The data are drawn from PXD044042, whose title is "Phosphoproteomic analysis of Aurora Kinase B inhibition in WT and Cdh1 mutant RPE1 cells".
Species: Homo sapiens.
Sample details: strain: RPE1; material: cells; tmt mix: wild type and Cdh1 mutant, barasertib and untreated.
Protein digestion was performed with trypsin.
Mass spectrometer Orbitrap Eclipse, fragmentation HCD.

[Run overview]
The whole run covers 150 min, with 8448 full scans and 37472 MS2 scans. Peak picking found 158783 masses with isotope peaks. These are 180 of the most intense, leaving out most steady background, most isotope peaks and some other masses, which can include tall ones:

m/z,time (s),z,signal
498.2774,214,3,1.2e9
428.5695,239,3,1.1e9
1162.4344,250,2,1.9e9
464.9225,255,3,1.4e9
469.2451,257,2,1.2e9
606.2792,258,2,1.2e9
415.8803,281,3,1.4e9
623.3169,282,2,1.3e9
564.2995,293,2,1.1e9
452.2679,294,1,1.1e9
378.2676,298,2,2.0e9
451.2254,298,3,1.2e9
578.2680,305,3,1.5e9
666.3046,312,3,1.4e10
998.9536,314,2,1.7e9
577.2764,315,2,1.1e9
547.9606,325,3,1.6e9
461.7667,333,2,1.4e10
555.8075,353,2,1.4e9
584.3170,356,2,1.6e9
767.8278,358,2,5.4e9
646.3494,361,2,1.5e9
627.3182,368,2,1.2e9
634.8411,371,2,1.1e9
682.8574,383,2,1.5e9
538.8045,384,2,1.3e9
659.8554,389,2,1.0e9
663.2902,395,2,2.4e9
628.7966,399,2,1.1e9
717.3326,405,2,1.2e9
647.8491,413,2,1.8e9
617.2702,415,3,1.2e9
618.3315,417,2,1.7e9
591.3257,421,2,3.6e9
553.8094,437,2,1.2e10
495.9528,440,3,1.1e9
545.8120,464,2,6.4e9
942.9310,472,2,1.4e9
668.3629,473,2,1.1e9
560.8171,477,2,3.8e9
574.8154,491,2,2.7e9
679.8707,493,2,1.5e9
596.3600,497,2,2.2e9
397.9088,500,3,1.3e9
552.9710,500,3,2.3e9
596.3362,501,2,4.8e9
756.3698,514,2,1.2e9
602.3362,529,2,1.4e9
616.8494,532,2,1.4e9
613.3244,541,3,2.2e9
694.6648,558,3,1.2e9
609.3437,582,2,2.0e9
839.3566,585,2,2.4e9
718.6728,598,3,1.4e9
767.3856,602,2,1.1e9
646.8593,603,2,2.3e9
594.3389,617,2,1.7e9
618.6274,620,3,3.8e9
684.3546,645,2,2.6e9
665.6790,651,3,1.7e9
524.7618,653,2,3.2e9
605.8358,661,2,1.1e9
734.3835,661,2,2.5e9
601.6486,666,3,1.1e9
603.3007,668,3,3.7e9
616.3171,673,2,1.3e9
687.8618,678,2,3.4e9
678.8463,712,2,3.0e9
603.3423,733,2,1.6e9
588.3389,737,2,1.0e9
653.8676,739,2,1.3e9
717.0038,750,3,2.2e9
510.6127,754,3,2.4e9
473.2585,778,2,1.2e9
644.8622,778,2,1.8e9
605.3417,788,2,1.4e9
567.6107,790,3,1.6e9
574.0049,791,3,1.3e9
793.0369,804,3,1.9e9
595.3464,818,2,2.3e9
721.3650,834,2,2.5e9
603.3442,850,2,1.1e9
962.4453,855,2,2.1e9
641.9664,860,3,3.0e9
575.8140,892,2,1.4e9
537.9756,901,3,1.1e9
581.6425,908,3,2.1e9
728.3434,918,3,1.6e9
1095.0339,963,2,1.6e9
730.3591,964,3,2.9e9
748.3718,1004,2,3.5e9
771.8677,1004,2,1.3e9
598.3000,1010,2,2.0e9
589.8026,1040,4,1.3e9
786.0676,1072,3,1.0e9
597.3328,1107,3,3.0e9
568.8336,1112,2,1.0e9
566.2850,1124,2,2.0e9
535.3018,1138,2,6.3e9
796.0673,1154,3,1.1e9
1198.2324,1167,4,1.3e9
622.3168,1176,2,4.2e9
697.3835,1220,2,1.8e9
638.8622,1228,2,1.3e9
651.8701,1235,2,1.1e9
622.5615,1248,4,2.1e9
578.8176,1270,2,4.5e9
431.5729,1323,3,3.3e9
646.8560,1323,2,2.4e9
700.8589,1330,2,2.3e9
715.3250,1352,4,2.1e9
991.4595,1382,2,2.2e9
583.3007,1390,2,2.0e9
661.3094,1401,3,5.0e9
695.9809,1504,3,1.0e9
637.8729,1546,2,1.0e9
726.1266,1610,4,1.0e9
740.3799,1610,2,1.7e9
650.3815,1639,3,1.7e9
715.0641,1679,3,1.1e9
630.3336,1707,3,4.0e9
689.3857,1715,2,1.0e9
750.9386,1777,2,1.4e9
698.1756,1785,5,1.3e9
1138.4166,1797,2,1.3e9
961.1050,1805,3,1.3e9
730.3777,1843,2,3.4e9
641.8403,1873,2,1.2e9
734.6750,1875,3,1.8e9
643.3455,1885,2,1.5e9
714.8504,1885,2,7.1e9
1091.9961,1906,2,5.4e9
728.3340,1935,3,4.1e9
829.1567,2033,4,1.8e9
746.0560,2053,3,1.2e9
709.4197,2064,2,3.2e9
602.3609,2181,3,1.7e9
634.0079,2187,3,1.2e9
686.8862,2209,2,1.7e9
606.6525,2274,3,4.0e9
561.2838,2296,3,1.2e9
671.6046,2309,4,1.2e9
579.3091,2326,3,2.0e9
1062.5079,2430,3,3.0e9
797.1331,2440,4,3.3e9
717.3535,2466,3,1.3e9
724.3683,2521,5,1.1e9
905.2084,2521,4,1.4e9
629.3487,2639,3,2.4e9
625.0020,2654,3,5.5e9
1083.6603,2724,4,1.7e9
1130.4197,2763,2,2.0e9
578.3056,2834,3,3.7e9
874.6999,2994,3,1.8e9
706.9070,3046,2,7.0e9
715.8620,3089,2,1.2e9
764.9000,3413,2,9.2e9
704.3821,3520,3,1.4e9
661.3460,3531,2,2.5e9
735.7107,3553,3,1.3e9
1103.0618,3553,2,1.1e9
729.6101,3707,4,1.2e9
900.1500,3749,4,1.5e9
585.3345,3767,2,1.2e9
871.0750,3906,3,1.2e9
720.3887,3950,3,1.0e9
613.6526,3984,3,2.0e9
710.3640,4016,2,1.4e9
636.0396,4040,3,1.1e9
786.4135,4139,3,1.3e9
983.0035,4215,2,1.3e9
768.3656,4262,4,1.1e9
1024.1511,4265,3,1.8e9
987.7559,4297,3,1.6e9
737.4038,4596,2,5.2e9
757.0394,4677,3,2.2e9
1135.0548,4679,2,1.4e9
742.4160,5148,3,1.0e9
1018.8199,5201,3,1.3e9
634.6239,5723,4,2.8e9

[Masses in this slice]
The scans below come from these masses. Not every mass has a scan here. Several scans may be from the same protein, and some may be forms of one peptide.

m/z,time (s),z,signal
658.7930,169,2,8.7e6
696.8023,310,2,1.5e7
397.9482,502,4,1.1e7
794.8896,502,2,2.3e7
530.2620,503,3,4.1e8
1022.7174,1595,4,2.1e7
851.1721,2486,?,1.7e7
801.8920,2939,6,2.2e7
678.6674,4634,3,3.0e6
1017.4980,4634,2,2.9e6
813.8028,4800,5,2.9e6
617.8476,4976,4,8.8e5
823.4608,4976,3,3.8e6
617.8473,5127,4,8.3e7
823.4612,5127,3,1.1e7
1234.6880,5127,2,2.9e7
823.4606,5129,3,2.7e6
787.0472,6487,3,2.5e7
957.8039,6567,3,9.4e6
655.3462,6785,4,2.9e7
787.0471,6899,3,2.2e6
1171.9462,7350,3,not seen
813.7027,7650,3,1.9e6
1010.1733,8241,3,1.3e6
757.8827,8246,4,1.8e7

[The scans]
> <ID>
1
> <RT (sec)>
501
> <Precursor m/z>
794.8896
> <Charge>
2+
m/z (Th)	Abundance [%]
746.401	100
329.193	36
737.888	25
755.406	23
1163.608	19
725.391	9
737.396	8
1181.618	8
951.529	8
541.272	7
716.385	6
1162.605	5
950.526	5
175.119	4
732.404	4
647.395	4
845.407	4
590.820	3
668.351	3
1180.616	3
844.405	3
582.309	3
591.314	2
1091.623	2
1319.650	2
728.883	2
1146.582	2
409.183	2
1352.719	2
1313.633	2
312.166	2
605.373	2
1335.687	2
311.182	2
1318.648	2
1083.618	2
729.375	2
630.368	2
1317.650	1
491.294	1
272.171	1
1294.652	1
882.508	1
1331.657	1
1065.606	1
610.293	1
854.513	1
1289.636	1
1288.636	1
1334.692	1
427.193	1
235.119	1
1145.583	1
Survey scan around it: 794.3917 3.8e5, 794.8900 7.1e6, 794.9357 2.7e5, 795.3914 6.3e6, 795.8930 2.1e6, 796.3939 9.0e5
Leading candidate: [TMTpro]-WRPHS[Phospho]PDGPR
Estimated probability: 0.99
Source protein: GRB10-interacting GYF protein 2 (GIGYF2, Q6Y7W6)
Identified fragments: 175.119 = y1+, 272.171 = y2+, 329.193 = y3+, 541.272 = y5+, 491.294 = b1+, 647.395 = b2+, 311.182 = y3-H2O+, 312.166 = y3-NH3+, 427.193 = y4-NH3+, 610.293 = y6-H3PO4+, 844.405 = y8-H3PO4+, 630.368 = b2-NH3+, 950.526 = b5-H3PO4+, 1162.605 = b7-H3PO4+

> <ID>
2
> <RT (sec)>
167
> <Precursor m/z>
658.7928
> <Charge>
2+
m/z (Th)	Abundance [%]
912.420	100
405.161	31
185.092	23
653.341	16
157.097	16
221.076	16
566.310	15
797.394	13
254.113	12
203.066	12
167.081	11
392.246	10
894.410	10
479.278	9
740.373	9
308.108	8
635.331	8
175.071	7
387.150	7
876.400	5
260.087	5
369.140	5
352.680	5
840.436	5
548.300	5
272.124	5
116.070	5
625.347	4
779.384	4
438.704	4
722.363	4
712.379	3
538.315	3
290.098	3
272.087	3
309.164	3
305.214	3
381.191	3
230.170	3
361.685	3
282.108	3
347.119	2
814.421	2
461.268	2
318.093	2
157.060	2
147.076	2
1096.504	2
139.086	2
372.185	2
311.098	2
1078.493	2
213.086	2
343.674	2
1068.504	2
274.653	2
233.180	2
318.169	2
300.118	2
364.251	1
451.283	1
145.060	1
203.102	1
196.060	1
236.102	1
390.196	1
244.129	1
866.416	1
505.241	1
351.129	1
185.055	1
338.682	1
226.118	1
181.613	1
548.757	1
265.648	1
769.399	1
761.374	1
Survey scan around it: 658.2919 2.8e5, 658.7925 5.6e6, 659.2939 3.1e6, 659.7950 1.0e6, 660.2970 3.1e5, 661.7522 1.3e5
Leading candidate: [TMTpro]-SSSSSGDPSSD
Estimated probability: 0.99
Source protein: Fos-related antigen 1 (FOSL1, P15407)
Identified fragments: 221.076 = y2+, 308.108 = y3+, 405.161 = y4+, 392.246 = b1+, 479.278 = b2+, 566.310 = b3+, 653.341 = b4+, 740.373 = b5+, 797.394 = b6+, 912.420 = b7+, 1096.504 = b9+, 203.066 = y2-H2O+, 290.098 = y3-H2O+, 387.150 = y4-H2O+, 461.268 = b2-H2O+, 548.300 = b3-H2O+, 635.331 = b4-H2O+, 722.363 = b5-H2O+, 779.384 = b6-H2O+, 894.410 = b7-H2O+, 1078.493 = b9-H2O+, 364.251 = a1+, 451.283 = a2+, 538.315 = a3+, 625.347 = a4+, 712.379 = a5+, 769.399 = a6+, 1068.504 = a9+, 145.060 = int(SG), 147.076 = int(SS-CO), 157.060 = int(SS-H2O), 157.097 = int(PS-CO), 167.081 = int(PS-H2O), 175.071 = int(SS), 185.092 = int(PS), 213.086 = int(DP), 254.113 = int(PSS-H2O), 260.087 = int(SGD), 272.124 = int(PSS), 282.108 = int(DPS-H2O), 300.118 = int(DPS), 347.119 = int(SSGD), 305.214 = whole tag

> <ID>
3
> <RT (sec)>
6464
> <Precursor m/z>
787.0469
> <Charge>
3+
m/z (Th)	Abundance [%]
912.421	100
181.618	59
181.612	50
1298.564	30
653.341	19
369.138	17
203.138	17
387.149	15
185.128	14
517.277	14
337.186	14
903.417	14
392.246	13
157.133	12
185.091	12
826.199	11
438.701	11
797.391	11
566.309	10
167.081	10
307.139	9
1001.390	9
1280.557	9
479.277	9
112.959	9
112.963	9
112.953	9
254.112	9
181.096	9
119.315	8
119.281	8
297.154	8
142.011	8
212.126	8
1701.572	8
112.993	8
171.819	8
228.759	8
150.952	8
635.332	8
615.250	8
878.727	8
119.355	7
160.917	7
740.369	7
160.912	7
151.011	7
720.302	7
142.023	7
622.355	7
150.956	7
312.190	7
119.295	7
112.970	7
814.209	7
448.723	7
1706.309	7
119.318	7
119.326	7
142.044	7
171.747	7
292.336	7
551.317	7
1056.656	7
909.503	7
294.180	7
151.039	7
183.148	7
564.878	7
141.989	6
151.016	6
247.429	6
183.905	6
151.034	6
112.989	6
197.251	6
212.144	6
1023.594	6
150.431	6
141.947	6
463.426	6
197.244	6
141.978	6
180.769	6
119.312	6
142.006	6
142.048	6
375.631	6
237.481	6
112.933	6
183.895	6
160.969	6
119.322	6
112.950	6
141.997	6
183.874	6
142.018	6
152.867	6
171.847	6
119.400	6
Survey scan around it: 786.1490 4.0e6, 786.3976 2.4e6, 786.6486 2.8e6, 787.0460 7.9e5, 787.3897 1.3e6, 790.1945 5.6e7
Compared with scan 2, this peptide measures about 1042.55 Da heavier. Recurring here: that scan's b1+, b2+, b3+, b4+, b5+, b6+ and b7+.
Leading candidate: [TMTpro]-SSSSSGDPSSDPLGS[Phospho]PTLLAL
Estimated probability: 0.80
Competing matches: [TMTpro]-SSSSSGDPSSDPLGSPT[Phospho]LLAL, probability 0.10
Source protein: Fos-related antigen 1 (FOSL1, P15407)
Identified fragments (top candidate): 203.138 = y2+, 392.246 = b1+, 479.277 = b2+, 566.309 = b3+, 653.341 = b4+, 740.369 = b5+, 797.391 = b6+, 912.421 = b7+, 1298.564 = b11+, 185.128 = y2-H2O+, 635.332 = b4-H2O+, 1280.557 = b11-H2O+, 294.180 = int(PTL-H2O), 312.190 = int(PTL), 387.149 = int(DPSS)

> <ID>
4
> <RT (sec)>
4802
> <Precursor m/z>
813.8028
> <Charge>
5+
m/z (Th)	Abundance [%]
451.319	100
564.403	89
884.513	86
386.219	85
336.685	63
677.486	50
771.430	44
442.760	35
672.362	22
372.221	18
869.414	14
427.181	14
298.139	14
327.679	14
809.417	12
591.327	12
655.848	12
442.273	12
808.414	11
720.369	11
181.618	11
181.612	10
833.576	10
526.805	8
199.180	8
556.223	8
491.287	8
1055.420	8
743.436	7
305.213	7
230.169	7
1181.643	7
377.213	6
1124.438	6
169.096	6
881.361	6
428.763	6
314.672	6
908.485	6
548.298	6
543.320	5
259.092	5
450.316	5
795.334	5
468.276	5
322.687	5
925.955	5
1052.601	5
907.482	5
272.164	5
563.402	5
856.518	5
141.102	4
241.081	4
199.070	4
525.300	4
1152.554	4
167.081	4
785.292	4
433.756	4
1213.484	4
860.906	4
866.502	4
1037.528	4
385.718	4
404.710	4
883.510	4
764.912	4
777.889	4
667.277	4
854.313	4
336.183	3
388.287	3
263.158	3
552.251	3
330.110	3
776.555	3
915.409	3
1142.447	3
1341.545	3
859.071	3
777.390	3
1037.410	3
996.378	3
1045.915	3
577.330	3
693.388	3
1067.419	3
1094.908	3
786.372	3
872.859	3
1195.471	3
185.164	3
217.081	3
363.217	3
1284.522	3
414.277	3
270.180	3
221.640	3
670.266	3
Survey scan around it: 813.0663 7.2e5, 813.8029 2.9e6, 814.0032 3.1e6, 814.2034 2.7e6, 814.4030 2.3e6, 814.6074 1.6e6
Leading candidate: [TMTpro]-HTEVLPAEEENDS[Phospho]LGADGTHGAGAMESAAGVLIK[TMTpro]
Estimated probability: 0.90
Competing matches: [TMTpro]-HTEVLPAEEENDSLGADGTHGAGAMES[Phospho]AAGVLIK[TMTpro], probability 0.05
Source protein: Enhancer of mRNA-decapping protein 4 (EDC4, Q6P2E9)
Identified fragments (top candidate): 451.319 = y1+, 564.403 = y2+, 677.486 = y3+, 776.555 = y4+, 833.576 = y5+, 442.273 = b1+, 221.640 = b1++, 543.320 = b2+, 272.164 = b2++, 672.362 = b3+, 336.685 = b3++, 771.430 = b4+, 386.219 = b4++, 884.513 = b5+, 442.760 = b5++, 491.287 = b6++, 1052.601 = b7+, 526.805 = b7++, 1181.643 = b8+, 591.327 = b8++, 655.848 = b9++, 720.369 = b10++, 777.390 = b11++, 263.158 = b2-H2O++, 327.679 = b3-H2O++, 377.213 = b4-H2O++, 866.502 = b5-H2O+, 433.756 = b5-H2O++, 869.414 = b13-H3PO4++, 925.955 = b14-H3PO4++, 414.277 = a1+, 743.436 = a4+, 856.518 = a5+, 141.102 = int(PA-CO), 169.096 = int(PA), 199.070 = int(ES-H2O), 217.081 = int(ES), 241.081 = int(EE-H2O), 259.092 = int(EE), 270.180 = int(GVL), 298.139 = int(PAE), 427.181 = int(PAEE), 556.223 = int(PAEEE), 670.266 = int(PAEEEN), 305.213 = whole tag, 777.889 = b11++ M+1

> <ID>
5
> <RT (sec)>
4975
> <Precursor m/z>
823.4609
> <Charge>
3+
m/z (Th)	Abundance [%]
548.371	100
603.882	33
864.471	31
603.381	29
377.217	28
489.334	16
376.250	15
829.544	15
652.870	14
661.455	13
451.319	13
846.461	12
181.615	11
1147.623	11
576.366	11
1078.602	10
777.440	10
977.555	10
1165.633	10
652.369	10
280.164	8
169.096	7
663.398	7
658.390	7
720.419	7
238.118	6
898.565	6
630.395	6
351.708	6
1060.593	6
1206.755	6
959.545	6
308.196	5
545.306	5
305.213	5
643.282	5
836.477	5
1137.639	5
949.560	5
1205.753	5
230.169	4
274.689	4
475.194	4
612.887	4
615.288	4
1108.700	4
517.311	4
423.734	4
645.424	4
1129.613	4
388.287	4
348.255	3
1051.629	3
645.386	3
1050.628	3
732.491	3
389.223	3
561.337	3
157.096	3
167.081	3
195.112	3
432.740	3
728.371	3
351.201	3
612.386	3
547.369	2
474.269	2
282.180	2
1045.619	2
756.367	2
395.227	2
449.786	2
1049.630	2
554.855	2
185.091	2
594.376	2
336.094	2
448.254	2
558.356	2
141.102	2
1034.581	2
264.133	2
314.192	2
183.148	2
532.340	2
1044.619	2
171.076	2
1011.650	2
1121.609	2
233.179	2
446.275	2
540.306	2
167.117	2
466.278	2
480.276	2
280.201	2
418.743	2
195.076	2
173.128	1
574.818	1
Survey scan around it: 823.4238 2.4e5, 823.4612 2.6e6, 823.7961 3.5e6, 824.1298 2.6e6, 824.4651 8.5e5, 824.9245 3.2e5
Leading candidate: [TMTpro]-ALSSGGSITSPPLS[Phospho]PALPK[TMTpro]
Estimated probability: 0.99
Source protein: GRB10-interacting GYF protein 2 (GIGYF2, Q6Y7W6)
Identified fragments: 451.319 = y1+, 548.371 = y2+, 274.689 = y2++, 661.455 = y3+, 732.491 = y4+, 829.544 = y5+, 652.369 = y9++, 846.461 = y13++, 376.250 = b1+, 489.334 = b2+, 576.366 = b3+, 663.398 = b4+, 720.419 = b5+, 777.440 = b6+, 864.471 = b7+, 977.555 = b8+, 1078.602 = b9+, 1165.633 = b10+, 898.565 = y6-H3PO4+, 449.786 = y6-H3PO4++, 1011.650 = y7-H3PO4+, 1108.700 = y8-H3PO4+, 554.855 = y8-H3PO4++, 1205.753 = y9-H3PO4+, 603.381 = y9-H3PO4++, 558.356 = b3-H2O+, 645.386 = b4-H2O+, 959.545 = b8-H2O+, 1060.593 = b9-H2O+, 1147.623 = b10-H2O+, 348.255 = a1+, 836.477 = a7+, 949.560 = a8+, 1137.639 = a10+, 141.102 = int(PA-CO), 157.096 = int(SP-CO), 167.081 = int(SP-H2O), 167.117 = int(PP-CO), 169.096 = int(PA), 185.091 = int(SP), 195.112 = int(PP), 282.180 = int(PAL), 308.196 = int(PPL), 336.094 = int(S[Phospho]PA), 395.227 = int(SPPL), 475.194 = int(PPLS[Phospho]), 643.282 = int(PPLS[Phospho]PA), 305.213 = whole tag, 603.882 = y9-H3PO4++ M+1, 652.870 = y9++ M+1, 1206.755 = y9-H3PO4+ M+1

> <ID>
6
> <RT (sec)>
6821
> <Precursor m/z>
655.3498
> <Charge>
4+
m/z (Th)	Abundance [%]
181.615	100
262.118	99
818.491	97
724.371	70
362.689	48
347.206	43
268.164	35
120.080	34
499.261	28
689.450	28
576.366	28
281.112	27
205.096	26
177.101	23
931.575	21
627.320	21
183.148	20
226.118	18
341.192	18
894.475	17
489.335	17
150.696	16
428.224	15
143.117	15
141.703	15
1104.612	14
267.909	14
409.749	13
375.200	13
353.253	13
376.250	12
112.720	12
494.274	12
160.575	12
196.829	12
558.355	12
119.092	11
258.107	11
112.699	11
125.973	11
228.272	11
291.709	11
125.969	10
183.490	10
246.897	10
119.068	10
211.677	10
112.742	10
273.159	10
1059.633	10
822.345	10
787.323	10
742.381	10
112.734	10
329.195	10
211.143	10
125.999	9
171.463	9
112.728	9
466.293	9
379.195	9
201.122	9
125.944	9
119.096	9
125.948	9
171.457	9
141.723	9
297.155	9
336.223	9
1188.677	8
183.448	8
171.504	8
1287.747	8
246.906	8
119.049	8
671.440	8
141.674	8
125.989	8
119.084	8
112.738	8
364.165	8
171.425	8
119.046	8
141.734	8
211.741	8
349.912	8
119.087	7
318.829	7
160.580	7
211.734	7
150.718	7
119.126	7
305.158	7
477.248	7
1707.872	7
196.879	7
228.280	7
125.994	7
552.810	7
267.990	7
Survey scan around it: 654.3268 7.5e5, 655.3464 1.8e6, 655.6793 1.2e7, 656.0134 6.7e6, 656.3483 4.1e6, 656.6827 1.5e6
Leading candidate: [TMTpro]-ALSLELQEVEPLGLPQASPS[Phospho]R
Estimated probability: 0.75
Competing matches: [TMTpro]-ALSLELQEVEPLGLPQAS[Phospho]PSR, probability 0.20
Source protein: Enhancer of mRNA-decapping protein 4 (EDC4, Q6P2E9)
Identified fragments (top candidate): 822.345 = y7+, 376.250 = b1+, 489.335 = b2+, 576.366 = b3+, 689.450 = b4+, 818.491 = b5+, 931.575 = b6+, 1059.633 = b7+, 1188.677 = b8+, 1287.747 = b9+, 341.192 = y3-H3PO4+, 428.224 = y4-H3PO4+, 499.261 = y5-H3PO4+, 627.320 = y6-H3PO4+, 724.371 = y7-H3PO4+, 362.689 = y7-H3PO4++, 894.475 = y9-H3PO4+, 1104.612 = y11-H3PO4+, 552.810 = y11-H3PO4++, 558.355 = b3-H2O+, 671.440 = b4-H2O+, 268.164 = int(PLG), 297.155 = int(PQA)

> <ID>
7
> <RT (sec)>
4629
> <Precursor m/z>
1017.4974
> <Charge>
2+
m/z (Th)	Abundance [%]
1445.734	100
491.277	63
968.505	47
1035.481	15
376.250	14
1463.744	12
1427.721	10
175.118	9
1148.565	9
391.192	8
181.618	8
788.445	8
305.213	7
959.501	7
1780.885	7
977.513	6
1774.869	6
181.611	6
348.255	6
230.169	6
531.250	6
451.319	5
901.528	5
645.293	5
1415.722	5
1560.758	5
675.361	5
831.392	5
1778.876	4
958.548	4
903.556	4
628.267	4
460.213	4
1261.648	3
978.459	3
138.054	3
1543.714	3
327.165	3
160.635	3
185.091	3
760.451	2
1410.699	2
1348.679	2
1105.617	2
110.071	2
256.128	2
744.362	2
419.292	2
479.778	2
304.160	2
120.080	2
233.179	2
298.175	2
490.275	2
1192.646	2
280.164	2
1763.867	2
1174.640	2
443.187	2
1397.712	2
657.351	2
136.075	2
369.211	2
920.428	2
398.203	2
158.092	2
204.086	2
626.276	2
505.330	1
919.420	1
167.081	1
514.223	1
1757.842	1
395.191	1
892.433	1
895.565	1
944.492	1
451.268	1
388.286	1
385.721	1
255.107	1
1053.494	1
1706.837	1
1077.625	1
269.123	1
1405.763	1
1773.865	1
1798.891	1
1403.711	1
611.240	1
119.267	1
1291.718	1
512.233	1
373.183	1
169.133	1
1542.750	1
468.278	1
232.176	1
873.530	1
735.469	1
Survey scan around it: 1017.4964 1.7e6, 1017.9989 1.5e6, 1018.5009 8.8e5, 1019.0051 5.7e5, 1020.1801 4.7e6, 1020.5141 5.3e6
Leading candidate: [TMTpro]-ADPSLLGFSVNAS[Phospho]SER
Estimated probability: 0.90
Competing matches: [TMTpro]-ADPSLLGFSVNASS[Phospho]ER, probability 0.10
Source protein: GRB10-interacting GYF protein 2 (GIGYF2, Q6Y7W6)
Identified fragments (top candidate): 175.118 = y1+, 304.160 = y2+, 391.192 = y3+, 1543.714 = y14+, 376.250 = b1+, 491.277 = b2+, 675.361 = b4+, 788.445 = b5+, 901.528 = b6+, 958.548 = b7+, 1105.617 = b8+, 1192.646 = b9+, 1291.718 = b10+, 1405.763 = b11+, 158.092 = y1-NH3+, 373.183 = y3-H2O+, 460.213 = y4-H3PO4+, 531.250 = y5-H3PO4+, 645.293 = y6-H3PO4+, 744.362 = y7-H3PO4+, 831.392 = y8-H3PO4+, 978.459 = y9-H3PO4+, 1035.481 = y10-H3PO4+, 1148.565 = y11-H3PO4+, 1261.648 = y12-H3PO4+, 1348.679 = y13-H3PO4+, 1445.734 = y14-H3PO4+, 1560.758 = y15-H3PO4+, 657.351 = b4-H2O+, 1174.640 = b9-H2O+, 348.255 = a1+, 760.451 = a5+, 873.530 = a6+, 1077.625 = a8+, 968.505 = parent-H3PO4++, 167.081 = int(PS-H2O), 185.091 = int(PS), 280.164 = int(PSL-H2O), 298.175 = int(PSL), 468.278 = int(PSLLG), 120.080 = immonium F, 305.213 = whole tag

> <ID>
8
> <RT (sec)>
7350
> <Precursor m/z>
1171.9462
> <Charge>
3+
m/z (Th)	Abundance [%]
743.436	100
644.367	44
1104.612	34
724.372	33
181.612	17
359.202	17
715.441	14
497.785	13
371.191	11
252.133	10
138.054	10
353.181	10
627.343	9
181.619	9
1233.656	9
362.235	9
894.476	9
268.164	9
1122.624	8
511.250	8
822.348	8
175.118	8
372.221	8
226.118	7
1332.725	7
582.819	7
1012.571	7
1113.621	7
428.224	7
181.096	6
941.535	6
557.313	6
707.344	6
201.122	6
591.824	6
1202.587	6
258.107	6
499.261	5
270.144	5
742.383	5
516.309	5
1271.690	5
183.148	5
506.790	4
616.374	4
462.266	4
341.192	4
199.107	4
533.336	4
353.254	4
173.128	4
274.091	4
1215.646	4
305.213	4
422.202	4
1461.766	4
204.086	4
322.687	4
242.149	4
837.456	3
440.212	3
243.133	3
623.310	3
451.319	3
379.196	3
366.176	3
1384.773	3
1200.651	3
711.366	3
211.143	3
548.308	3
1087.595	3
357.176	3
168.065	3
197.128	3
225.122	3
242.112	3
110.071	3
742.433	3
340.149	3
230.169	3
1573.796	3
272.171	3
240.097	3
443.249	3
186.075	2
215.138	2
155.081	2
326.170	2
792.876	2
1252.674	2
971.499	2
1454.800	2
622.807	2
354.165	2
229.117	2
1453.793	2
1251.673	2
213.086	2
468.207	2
Leading candidate: [TMTpro]-GPGQVPTATSALSLELQEVEPLGLPQAS[Phospho]PSR
Estimated probability: 0.98
Source protein: Enhancer of mRNA-decapping protein 4 (EDC4, Q6P2E9)
Identified fragments: 175.118 = y1+, 359.202 = y3+, 822.348 = y7+, 1202.587 = y11+, 362.235 = b1+, 516.309 = b3+, 644.367 = b4+, 743.436 = b5+, 941.535 = b7+, 1012.571 = b8+, 1113.621 = b9+, 1200.651 = b10+, 1271.690 = b11+, 1384.773 = b12+, 341.192 = y3-H2O+, 428.224 = y4-H3PO4+, 499.261 = y5-H3PO4+, 724.372 = y7-H3PO4+, 837.456 = y8-H3PO4+, 894.476 = y9-H3PO4+, 1104.612 = y11-H3PO4+, 1233.656 = y12-H3PO4+, 1332.725 = y13-H3PO4+, 707.344 = y13-NH3++, 1461.766 = y14-H3PO4+, 627.343 = b4-NH3+, 1453.793 = b13-H2O+, 616.374 = a4+, 715.441 = a5+, 155.081 = int(PG), 173.128 = int(LS-CO), 181.096 = int(PT-H2O), 183.148 = int(PL-CO), 197.128 = int(VP), 199.107 = int(PT), 201.122 = int(LS), 211.143 = int(PL), 215.138 = int(LE-CO), 225.122 = int(LE-H2O), 226.118 = int(PQ), 229.117 = int(EV), 240.097 = int(QE-H2O), 242.149 = int(LQ), 243.133 = int(LE), 252.133 = int(PTA-H2O), 258.107 = int(QE), 268.164 = int(PLG), 270.144 = int(PTA), 326.170 = int(VEP), 353.181 = int(ELQ-H2O), 357.176 = int(QEV), 371.191 = int(ELQ), 443.249 = int(LSLE), 305.213 = whole tag, 1454.800 = b13-H2O+ M+1

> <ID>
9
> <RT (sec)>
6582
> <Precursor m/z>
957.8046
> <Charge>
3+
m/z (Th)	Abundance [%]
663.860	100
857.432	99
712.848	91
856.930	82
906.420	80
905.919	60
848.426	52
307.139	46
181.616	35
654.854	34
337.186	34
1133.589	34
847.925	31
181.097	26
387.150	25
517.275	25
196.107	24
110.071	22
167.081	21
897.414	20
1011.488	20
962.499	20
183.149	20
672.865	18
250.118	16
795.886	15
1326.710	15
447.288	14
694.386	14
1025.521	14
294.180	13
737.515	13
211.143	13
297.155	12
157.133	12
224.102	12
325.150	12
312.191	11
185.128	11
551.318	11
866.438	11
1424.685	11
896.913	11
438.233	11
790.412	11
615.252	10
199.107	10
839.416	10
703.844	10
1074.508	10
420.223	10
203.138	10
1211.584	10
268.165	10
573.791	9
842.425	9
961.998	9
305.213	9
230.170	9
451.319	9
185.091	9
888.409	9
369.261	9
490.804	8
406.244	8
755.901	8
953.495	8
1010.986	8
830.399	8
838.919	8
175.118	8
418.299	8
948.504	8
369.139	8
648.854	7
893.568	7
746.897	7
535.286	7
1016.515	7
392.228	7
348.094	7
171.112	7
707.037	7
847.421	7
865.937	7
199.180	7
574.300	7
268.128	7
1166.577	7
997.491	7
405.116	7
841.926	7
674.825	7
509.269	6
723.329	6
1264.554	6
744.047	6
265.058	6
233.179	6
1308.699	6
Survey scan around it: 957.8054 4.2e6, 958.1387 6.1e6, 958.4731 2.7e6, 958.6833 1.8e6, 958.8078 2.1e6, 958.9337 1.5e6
Leading candidate: [TMTpro]-K[TMTpro]SS[Phospho]SSSGDPSSDPLGS[Phospho]PTLLAL
Estimated probability: 0.35
Competing matches: [TMTpro]-K[TMTpro]S[Phospho]SSSSGDPSSDPLGS[Phospho]PTLLAL, probability 0.30; [TMTpro]-K[TMTpro]SS[Phospho]SSSGDPSSDPLGSPT[Phospho]LLAL, probability 0.10; [TMTpro]-K[TMTpro]S[Phospho]SSSSGDPSSDPLGSPT[Phospho]LLAL, probability 0.05
Source protein: Fos-related antigen 1 (FOSL1, P15407)
Identified fragments (top candidate): 203.138 = y2+, 737.515 = b1+, 369.261 = b1++, 1424.685 = b8+, 712.848 = b8++, 905.919 = b12++, 1010.986 = b14++, 185.128 = y2-H2O+, 893.568 = b3-H3PO4+, 447.288 = b3-H3PO4++, 490.804 = b4-H3PO4++, 574.300 = b5-H2O++, 1326.710 = b8-H3PO4+, 663.860 = b8-H3PO4++, 703.844 = b8-H2O++, 755.901 = b10-H3PO4++, 795.886 = b10-H2O++, 856.930 = b12-H3PO4++, 896.913 = b12-H2O++, 961.998 = b14-H3PO4++, 268.165 = int(PLG), 294.180 = int(PTL-H2O), 312.191 = int(PTL), 387.150 = int(DPSS), 305.213 = whole tag, 857.432 = b12-H3PO4++ M+1, 897.414 = b12-H2O++ M+1, 906.420 = b12++ M+1, 962.499 = b14-H3PO4++ M+1

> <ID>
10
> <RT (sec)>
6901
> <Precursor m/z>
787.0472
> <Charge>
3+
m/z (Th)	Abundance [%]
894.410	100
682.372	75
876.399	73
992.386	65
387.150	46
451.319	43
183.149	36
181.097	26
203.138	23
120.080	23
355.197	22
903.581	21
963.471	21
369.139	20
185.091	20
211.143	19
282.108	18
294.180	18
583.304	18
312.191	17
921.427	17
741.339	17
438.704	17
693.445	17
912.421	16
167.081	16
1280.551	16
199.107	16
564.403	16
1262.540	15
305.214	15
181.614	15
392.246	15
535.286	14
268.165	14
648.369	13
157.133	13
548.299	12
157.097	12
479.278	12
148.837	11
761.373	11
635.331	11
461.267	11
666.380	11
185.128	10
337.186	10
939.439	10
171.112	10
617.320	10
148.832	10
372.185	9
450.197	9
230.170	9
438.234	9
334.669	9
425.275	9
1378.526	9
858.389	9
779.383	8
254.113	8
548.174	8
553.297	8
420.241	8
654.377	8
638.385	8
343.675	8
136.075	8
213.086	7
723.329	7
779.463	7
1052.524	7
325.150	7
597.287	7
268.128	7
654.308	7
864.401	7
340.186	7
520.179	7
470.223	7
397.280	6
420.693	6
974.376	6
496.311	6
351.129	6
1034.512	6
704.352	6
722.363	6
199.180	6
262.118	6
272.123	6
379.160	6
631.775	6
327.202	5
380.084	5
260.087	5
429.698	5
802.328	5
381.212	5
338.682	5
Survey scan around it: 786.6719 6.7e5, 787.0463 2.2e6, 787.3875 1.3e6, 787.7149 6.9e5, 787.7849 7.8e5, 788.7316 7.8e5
Leading candidate: [TMTpro]-SSS[Phospho]SSGDPSSDPLGSPTLLAL
Estimated probability: 0.50
Competing matches: [TMTpro]-SSSS[Phospho]SGDPSSDPLGSPTLLAL, probability 0.20; [TMTpro]-SSSSS[Phospho]GDPSSDPLGSPTLLAL, probability 0.20
Source protein: Fos-related antigen 1 (FOSL1, P15407)
Identified fragments (top candidate): 203.138 = y2+, 392.246 = b1+, 479.278 = b2+, 992.386 = b7+, 1378.526 = b11+, 185.128 = y2-H2O+, 461.267 = b2-H2O+, 548.299 = b3-H3PO4+, 635.331 = b4-H3PO4+, 722.363 = b5-H3PO4+, 802.328 = b5-H2O+, 779.383 = b6-H3PO4+, 894.410 = b7-H3PO4+, 974.376 = b7-H2O+, 1280.551 = b11-H3PO4+, 254.113 = int(PSS-H2O), 260.087 = int(SGD), 268.165 = int(PLG), 272.123 = int(PSS), 294.180 = int(PTL-H2O), 312.191 = int(PTL), 355.197 = int(PLGS), 387.150 = int(DPSS), 425.275 = int(PTLL), 496.311 = int(PTLLA), 553.297 = int(PLGSPT), 597.287 = int(PSSDPL), 305.214 = whole tag

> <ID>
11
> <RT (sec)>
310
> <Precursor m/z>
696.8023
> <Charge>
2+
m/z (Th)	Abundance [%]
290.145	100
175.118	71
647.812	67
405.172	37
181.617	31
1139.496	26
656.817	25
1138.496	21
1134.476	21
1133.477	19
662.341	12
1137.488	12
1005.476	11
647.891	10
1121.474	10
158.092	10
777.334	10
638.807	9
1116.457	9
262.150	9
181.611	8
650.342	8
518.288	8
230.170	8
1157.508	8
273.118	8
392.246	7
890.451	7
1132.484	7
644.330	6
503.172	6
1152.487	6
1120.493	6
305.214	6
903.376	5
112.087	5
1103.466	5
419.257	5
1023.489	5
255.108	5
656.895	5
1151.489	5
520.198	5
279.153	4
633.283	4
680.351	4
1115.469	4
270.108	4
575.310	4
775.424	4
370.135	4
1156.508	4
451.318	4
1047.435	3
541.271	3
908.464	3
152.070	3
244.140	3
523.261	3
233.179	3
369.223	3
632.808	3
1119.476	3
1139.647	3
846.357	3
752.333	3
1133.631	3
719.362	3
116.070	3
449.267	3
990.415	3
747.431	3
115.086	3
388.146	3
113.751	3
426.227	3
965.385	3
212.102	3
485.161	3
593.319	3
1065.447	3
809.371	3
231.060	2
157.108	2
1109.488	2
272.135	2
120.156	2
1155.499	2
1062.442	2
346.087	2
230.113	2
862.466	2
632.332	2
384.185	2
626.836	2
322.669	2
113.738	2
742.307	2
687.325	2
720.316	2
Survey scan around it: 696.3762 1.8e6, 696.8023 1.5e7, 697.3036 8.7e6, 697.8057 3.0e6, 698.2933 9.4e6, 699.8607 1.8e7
Leading candidate: [TMTpro]-SGS[Phospho]GSIDDDR
Estimated probability: 0.99
Source protein: GRB10-interacting GYF protein 2 (GIGYF2, Q6Y7W6)
Identified fragments: 175.118 = y1+, 290.145 = y2+, 405.172 = y3+, 520.198 = y4+, 633.283 = y5+, 720.316 = y6+, 777.334 = y7+, 392.246 = b1+, 449.267 = b2+, 157.108 = y1-H2O+, 158.092 = y1-NH3+, 272.135 = y2-H2O+, 273.118 = y2-NH3+, 388.146 = y3-NH3+, 503.172 = y4-NH3+, 846.357 = y8-H3PO4+, 903.376 = y9-H3PO4+, 518.288 = b3-H3PO4+, 575.310 = b4-H3PO4+, 662.341 = b5-H3PO4+, 742.307 = b5-H2O+, 775.424 = b6-H3PO4+, 890.451 = b7-H3PO4+, 1005.476 = b8-H3PO4+, 647.812 = parent-H3PO4++, 231.060 = int(DD), 346.087 = int(DDD), 112.087 = immonium R-NH3, 305.214 = whole tag

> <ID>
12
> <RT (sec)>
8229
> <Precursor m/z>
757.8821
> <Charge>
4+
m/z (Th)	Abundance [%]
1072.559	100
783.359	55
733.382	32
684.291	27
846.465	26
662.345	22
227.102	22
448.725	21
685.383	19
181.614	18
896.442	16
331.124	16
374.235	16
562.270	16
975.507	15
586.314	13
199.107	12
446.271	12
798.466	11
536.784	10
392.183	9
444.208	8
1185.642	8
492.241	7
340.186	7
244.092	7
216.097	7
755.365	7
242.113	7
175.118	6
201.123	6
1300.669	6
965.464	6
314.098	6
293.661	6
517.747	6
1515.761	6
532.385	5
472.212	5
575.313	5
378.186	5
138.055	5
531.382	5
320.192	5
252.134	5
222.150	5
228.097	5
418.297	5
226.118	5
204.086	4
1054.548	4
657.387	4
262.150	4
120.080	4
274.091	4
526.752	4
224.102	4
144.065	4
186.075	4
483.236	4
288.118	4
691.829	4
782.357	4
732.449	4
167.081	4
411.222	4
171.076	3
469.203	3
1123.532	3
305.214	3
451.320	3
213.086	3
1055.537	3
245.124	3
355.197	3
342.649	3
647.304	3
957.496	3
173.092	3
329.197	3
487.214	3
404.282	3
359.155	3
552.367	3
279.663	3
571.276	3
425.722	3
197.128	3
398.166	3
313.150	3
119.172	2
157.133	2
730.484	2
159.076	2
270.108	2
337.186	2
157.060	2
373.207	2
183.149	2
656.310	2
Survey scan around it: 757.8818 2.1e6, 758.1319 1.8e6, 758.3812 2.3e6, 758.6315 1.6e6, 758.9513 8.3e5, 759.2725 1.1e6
Leading candidate: [TMTpro]-S[Phospho]PDVISSASTALSQDIPEIASEALSR
Estimated probability: 0.99
Source protein: Enhancer of mRNA-decapping protein 4 (EDC4, Q6P2E9)
Identified fragments: 175.118 = y1+, 262.150 = y2+, 446.271 = y4+, 575.313 = y5+, 662.345 = y6+, 733.382 = y7+, 846.465 = y8+, 975.507 = y9+, 1072.559 = y10+, 536.784 = y10++, 1185.642 = y11+, 1300.669 = y12+, 1515.761 = y14+, 472.212 = b1+, 684.291 = b3+, 783.359 = b4+, 896.442 = b5+, 245.124 = y2-NH3+, 957.496 = y9-H2O+, 1054.548 = y10-H2O+, 1055.537 = y10-NH3+, 586.314 = b3-H3PO4+, 685.383 = b4-H3PO4+, 798.466 = b5-H3PO4+, 965.464 = b6-H2O+, 1123.532 = b8-H2O+, 755.365 = a4+, 159.076 = int(SA), 173.092 = int(TA), 199.107 = int(PE-CO), 201.123 = int(IS), 213.086 = int(PD), 216.097 = int(SQ), 227.102 = int(PE), 244.092 = int(QD), 270.108 = int(ASE-H2O), 288.118 = int(ASE), 331.124 = int(SQD), 340.186 = int(IPE), 359.155 = int(ASEA), 373.207 = int(STAL), 411.222 = int(PEIA), 444.208 = int(LSQD), 305.214 = whole tag

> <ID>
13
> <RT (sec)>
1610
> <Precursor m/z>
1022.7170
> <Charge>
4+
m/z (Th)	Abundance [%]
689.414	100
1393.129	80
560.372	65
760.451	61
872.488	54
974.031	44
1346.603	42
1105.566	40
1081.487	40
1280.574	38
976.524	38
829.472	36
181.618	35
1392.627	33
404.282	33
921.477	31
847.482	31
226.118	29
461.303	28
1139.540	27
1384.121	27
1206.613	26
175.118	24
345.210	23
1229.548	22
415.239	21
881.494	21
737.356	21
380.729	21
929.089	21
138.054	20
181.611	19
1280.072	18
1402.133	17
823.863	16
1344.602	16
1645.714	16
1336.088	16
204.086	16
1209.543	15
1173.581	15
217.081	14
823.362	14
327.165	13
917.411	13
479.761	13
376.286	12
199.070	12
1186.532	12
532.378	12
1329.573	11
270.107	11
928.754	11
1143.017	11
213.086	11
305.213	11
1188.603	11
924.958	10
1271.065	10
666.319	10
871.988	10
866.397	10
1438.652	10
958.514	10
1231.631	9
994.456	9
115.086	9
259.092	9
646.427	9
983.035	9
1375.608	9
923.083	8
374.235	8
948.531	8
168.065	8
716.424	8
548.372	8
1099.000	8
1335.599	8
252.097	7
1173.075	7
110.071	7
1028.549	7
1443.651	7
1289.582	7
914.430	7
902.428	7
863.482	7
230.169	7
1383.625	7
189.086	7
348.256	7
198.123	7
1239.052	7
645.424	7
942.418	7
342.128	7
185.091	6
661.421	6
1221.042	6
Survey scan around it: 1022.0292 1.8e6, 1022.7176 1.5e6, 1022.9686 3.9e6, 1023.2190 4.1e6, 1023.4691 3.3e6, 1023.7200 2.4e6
Leading candidate: [TMTpro]-VGVEASEETPQTSSSSARPGT[Phospho]PSDHQSQEASQFER
Estimated probability: 0.55
Competing matches: [TMTpro]-VGVEASEETPQTSSSS[Phospho]ARPGTPSDHQSQEASQFER, probability 0.25; [TMTpro]-VGVEASEETPQTSS[Phospho]SSARPGTPSDHQSQEASQFER, probability 0.05; [TMTpro]-VGVEASEETPQTS[Phospho]SSSARPGTPSDHQSQEASQFER, probability 0.05
Source protein: GRB10-interacting GYF protein 2 (GIGYF2, Q6Y7W6)
Identified fragments (top candidate): 175.118 = y1+, 226.118 = y3++, 666.319 = y5+, 737.356 = y6+, 866.397 = y7+, 994.456 = y8+, 1081.487 = y9+, 1209.543 = y10+, 1346.603 = y11+, 1645.714 = y14+, 823.362 = y14++, 404.282 = b1+, 461.303 = b2+, 560.372 = b3+, 689.414 = b4+, 760.451 = b5+, 847.482 = b6+, 976.524 = b7+, 1105.566 = b8+, 1206.613 = b9+, 1329.573 = y11-NH3+, 1099.000 = y20-H3PO4++, 1229.548 = y23-H3PO4++, 1280.072 = y24-H3PO4++, 1392.627 = y26-H3PO4++, 829.472 = b6-H2O+, 958.514 = b7-H2O+, 1188.603 = b9-H2O+, 1173.075 = b21-H3PO4++, 376.286 = a1+, 532.378 = a3+, 661.421 = a4+, 948.531 = a7+, 185.091 = int(PS), 189.086 = int(TS), 199.070 = int(SE-H2O), 217.081 = int(SE), 259.092 = int(EE), 327.165 = int(TPQ), 110.071 = immonium H, 305.213 = whole tag, 823.863 = y14++ M+1, 1173.581 = b21-H3PO4++ M+1, 1280.574 = y24-H3PO4++ M+1, 1393.129 = y26-H3PO4++ M+1

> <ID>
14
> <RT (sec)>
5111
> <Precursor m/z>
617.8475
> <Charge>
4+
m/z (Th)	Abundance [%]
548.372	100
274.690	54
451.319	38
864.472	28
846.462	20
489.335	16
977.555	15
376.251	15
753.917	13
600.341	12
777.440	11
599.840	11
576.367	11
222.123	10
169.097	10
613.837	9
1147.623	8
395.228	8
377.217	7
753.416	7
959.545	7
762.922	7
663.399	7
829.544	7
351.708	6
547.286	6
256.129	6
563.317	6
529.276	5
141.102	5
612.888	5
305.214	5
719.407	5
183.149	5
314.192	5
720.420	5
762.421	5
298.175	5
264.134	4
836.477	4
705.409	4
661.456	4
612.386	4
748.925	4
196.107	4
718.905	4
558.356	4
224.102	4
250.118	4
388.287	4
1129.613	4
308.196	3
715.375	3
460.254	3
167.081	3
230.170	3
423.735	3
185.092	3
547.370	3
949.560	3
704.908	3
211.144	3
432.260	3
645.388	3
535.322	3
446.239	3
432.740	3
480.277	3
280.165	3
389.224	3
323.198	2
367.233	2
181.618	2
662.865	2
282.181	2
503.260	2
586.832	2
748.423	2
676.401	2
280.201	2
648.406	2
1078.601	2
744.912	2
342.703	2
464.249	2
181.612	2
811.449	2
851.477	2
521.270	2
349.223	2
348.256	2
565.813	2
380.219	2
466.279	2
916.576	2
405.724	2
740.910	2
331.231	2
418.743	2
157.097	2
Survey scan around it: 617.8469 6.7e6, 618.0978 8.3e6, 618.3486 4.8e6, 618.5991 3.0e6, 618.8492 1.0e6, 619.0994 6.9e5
Same neutral mass as scan 5, at another charge, but 2 min later. A modification may sit on another residue here, which would move the fragments between the two sites. Recurring here: that scan's b8+, b9+, y1+, y2+, y2++, y3+, y5+ and y13++.
Leading candidate: [TMTpro]-ALSSGGSITS[Phospho]PPLSPALPK[TMTpro]
Estimated probability: 0.95
Source protein: GRB10-interacting GYF protein 2 (GIGYF2, Q6Y7W6)
Identified fragments: 451.319 = y1+, 548.372 = y2+, 274.690 = y2++, 661.456 = y3+, 331.231 = y3++, 829.544 = y5+, 916.576 = y6+, 612.386 = y9++, 846.462 = y13++, 376.251 = b1+, 489.335 = b2+, 576.367 = b3+, 663.399 = b4+, 720.420 = b5+, 777.440 = b6+, 864.472 = b7+, 977.555 = b8+, 1078.601 = b9+, 558.356 = b3-H2O+, 645.388 = b4-H2O+, 959.545 = b8-H2O+, 1147.623 = b10-H3PO4+, 348.256 = a1+, 836.477 = a7+, 949.560 = a8+, 141.102 = int(PA-CO), 157.097 = int(SP-CO), 167.081 = int(SP-H2O), 169.097 = int(PA), 183.149 = int(PL-CO), 185.092 = int(SP), 211.144 = int(PL), 256.129 = int(SPA), 280.165 = int(PLS-H2O), 282.181 = int(PAL), 298.175 = int(PLS), 308.196 = int(PPL), 395.228 = int(PPLS), 563.317 = int(PPLSPA), 305.214 = whole tag, 612.888 = y9++ M+1

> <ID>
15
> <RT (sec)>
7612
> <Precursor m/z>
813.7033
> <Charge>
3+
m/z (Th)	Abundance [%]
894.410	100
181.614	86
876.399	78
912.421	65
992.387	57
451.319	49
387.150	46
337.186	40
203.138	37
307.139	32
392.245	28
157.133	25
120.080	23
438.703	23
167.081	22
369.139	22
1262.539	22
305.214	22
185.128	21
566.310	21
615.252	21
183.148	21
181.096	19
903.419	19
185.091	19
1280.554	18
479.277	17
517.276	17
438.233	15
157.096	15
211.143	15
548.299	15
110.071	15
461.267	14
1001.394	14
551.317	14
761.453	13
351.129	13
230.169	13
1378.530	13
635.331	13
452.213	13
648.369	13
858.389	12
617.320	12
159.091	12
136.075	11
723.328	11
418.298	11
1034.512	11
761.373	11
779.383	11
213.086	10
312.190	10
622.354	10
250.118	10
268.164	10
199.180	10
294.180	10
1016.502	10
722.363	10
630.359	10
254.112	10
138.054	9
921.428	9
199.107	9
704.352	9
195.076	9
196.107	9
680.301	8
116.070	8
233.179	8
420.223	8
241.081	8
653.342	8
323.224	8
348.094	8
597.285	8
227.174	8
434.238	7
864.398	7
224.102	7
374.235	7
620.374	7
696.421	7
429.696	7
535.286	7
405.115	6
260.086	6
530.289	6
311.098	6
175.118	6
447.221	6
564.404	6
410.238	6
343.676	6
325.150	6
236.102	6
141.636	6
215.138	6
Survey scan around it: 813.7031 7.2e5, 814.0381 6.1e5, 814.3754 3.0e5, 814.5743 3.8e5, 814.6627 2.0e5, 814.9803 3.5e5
Against scan 2, the neutral mass is about 1122.52 Da heavier. Shared peaks include that scan's b1+, b2+, b3+ and b4+.
Leading candidate: [TMTpro]-SSSSS[Phospho]GDPSSDPLGS[Phospho]PTLLAL
Estimated probability: 0.65
Competing matches: [TMTpro]-SSSSS[Phospho]GDPSSDPLGSPT[Phospho]LLAL, probability 0.10; [TMTpro]-SSSSSGDPS[Phospho]SDPLGS[Phospho]PTLLAL, probability 0.05; [TMTpro]-SSSSSGDPSS[Phospho]DPLGS[Phospho]PTLLAL, probability 0.05
Source protein: Fos-related antigen 1 (FOSL1, P15407)
Identified fragments (top candidate): 203.138 = y2+, 392.245 = b1+, 479.277 = b2+, 566.310 = b3+, 653.342 = b4+, 992.387 = b7+, 1378.530 = b11+, 185.128 = y2-H2O+, 696.421 = y7-H3PO4+, 461.267 = b2-H2O+, 548.299 = b3-H2O+, 635.331 = b4-H2O+, 722.363 = b5-H3PO4+, 779.383 = b6-H3PO4+, 894.410 = b7-H3PO4+, 1280.554 = b11-H3PO4+, 268.164 = int(PLG), 294.180 = int(PTL-H2O), 312.190 = int(PTL), 387.150 = int(DPSS), 597.285 = int(PSSDPL), 305.214 = whole tag

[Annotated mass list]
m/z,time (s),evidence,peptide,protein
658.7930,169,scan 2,[TMTpro]-SSSSSGDPSSD,FOSL1
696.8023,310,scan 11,[TMTpro]-SGS[Phospho]GSIDDDR,GIGYF2
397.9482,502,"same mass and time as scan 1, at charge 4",[TMTpro]-WRPHS[Phospho]PDGPR,GIGYF2
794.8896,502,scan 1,[TMTpro]-WRPHS[Phospho]PDGPR,GIGYF2
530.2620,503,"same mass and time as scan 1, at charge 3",[TMTpro]-WRPHS[Phospho]PDGPR,GIGYF2
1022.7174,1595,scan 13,[TMTpro]-VGVEASEETPQTSSSSARPGT[Phospho]PSDHQSQEASQFER (site uncertain),GIGYF2
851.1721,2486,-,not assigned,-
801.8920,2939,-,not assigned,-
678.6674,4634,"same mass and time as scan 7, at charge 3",[TMTpro]-ADPSLLGFSVNAS[Phospho]SER (site uncertain),GIGYF2
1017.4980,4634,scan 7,[TMTpro]-ADPSLLGFSVNAS[Phospho]SER (site uncertain),GIGYF2
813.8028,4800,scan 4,[TMTpro]-HTEVLPAEEENDS[Phospho]LGADGTHGAGAMESAAGVLIK[TMTpro] (site uncertain),EDC4
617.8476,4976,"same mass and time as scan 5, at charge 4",[TMTpro]-ALSSGGSITSPPLS[Phospho]PALPK[TMTpro],GIGYF2
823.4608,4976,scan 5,[TMTpro]-ALSSGGSITSPPLS[Phospho]PALPK[TMTpro],GIGYF2
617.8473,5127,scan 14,[TMTpro]-ALSSGGSITS[Phospho]PPLSPALPK[TMTpro],GIGYF2
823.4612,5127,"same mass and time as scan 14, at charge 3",[TMTpro]-ALSSGGSITS[Phospho]PPLSPALPK[TMTpro],GIGYF2
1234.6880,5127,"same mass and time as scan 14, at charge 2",[TMTpro]-ALSSGGSITS[Phospho]PPLSPALPK[TMTpro],GIGYF2
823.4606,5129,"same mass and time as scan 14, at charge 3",[TMTpro]-ALSSGGSITS[Phospho]PPLSPALPK[TMTpro],GIGYF2
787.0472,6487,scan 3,[TMTpro]-SSSSSGDPSSDPLGS[Phospho]PTLLAL (site uncertain),FOSL1
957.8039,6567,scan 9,[TMTpro]-K[TMTpro]SS[Phospho]SSSGDPSSDPLGS[Phospho]PTLLAL (site uncertain),FOSL1
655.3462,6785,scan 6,[TMTpro]-ALSLELQEVEPLGLPQASPS[Phospho]R (site uncertain),EDC4
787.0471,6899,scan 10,[TMTpro]-SSS[Phospho]SSGDPSSDPLGSPTLLAL (site uncertain),FOSL1
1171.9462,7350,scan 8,[TMTpro]-GPGQVPTATSALSLELQEVEPLGLPQAS[Phospho]PSR,EDC4
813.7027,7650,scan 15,[TMTpro]-SSSSS[Phospho]GDPSSDPLGS[Phospho]PTLLAL (site uncertain),FOSL1
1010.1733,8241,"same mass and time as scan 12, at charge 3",[TMTpro]-S[Phospho]PDVISSASTALSQDIPEIASEALSR,EDC4
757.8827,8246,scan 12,[TMTpro]-S[Phospho]PDVISSASTALSQDIPEIASEALSR,EDC4

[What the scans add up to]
- Scans 1, 5, 7, 11, 13 and 14: 5 peptides of GRB10-interacting GYF protein 2 (GIGYF2, Q6Y7W6). These scans cover residues 17-35, 232-241, 273-282, 362-396 and 1272-1287 of its 1299 residues.
- Scans 2, 3, 9, 10 and 15: 3 peptides of Fos-related antigen 1 (FOSL1, P15407). These scans cover residues 250-271 of its 271 residues.
- Scans 4, 6, 8 and 12: 4 peptides of Enhancer of mRNA-decapping protein 4 (EDC4, Q6P2E9). These scans cover residues 474-507, 696-726 and 729-754 of its 1401 residues.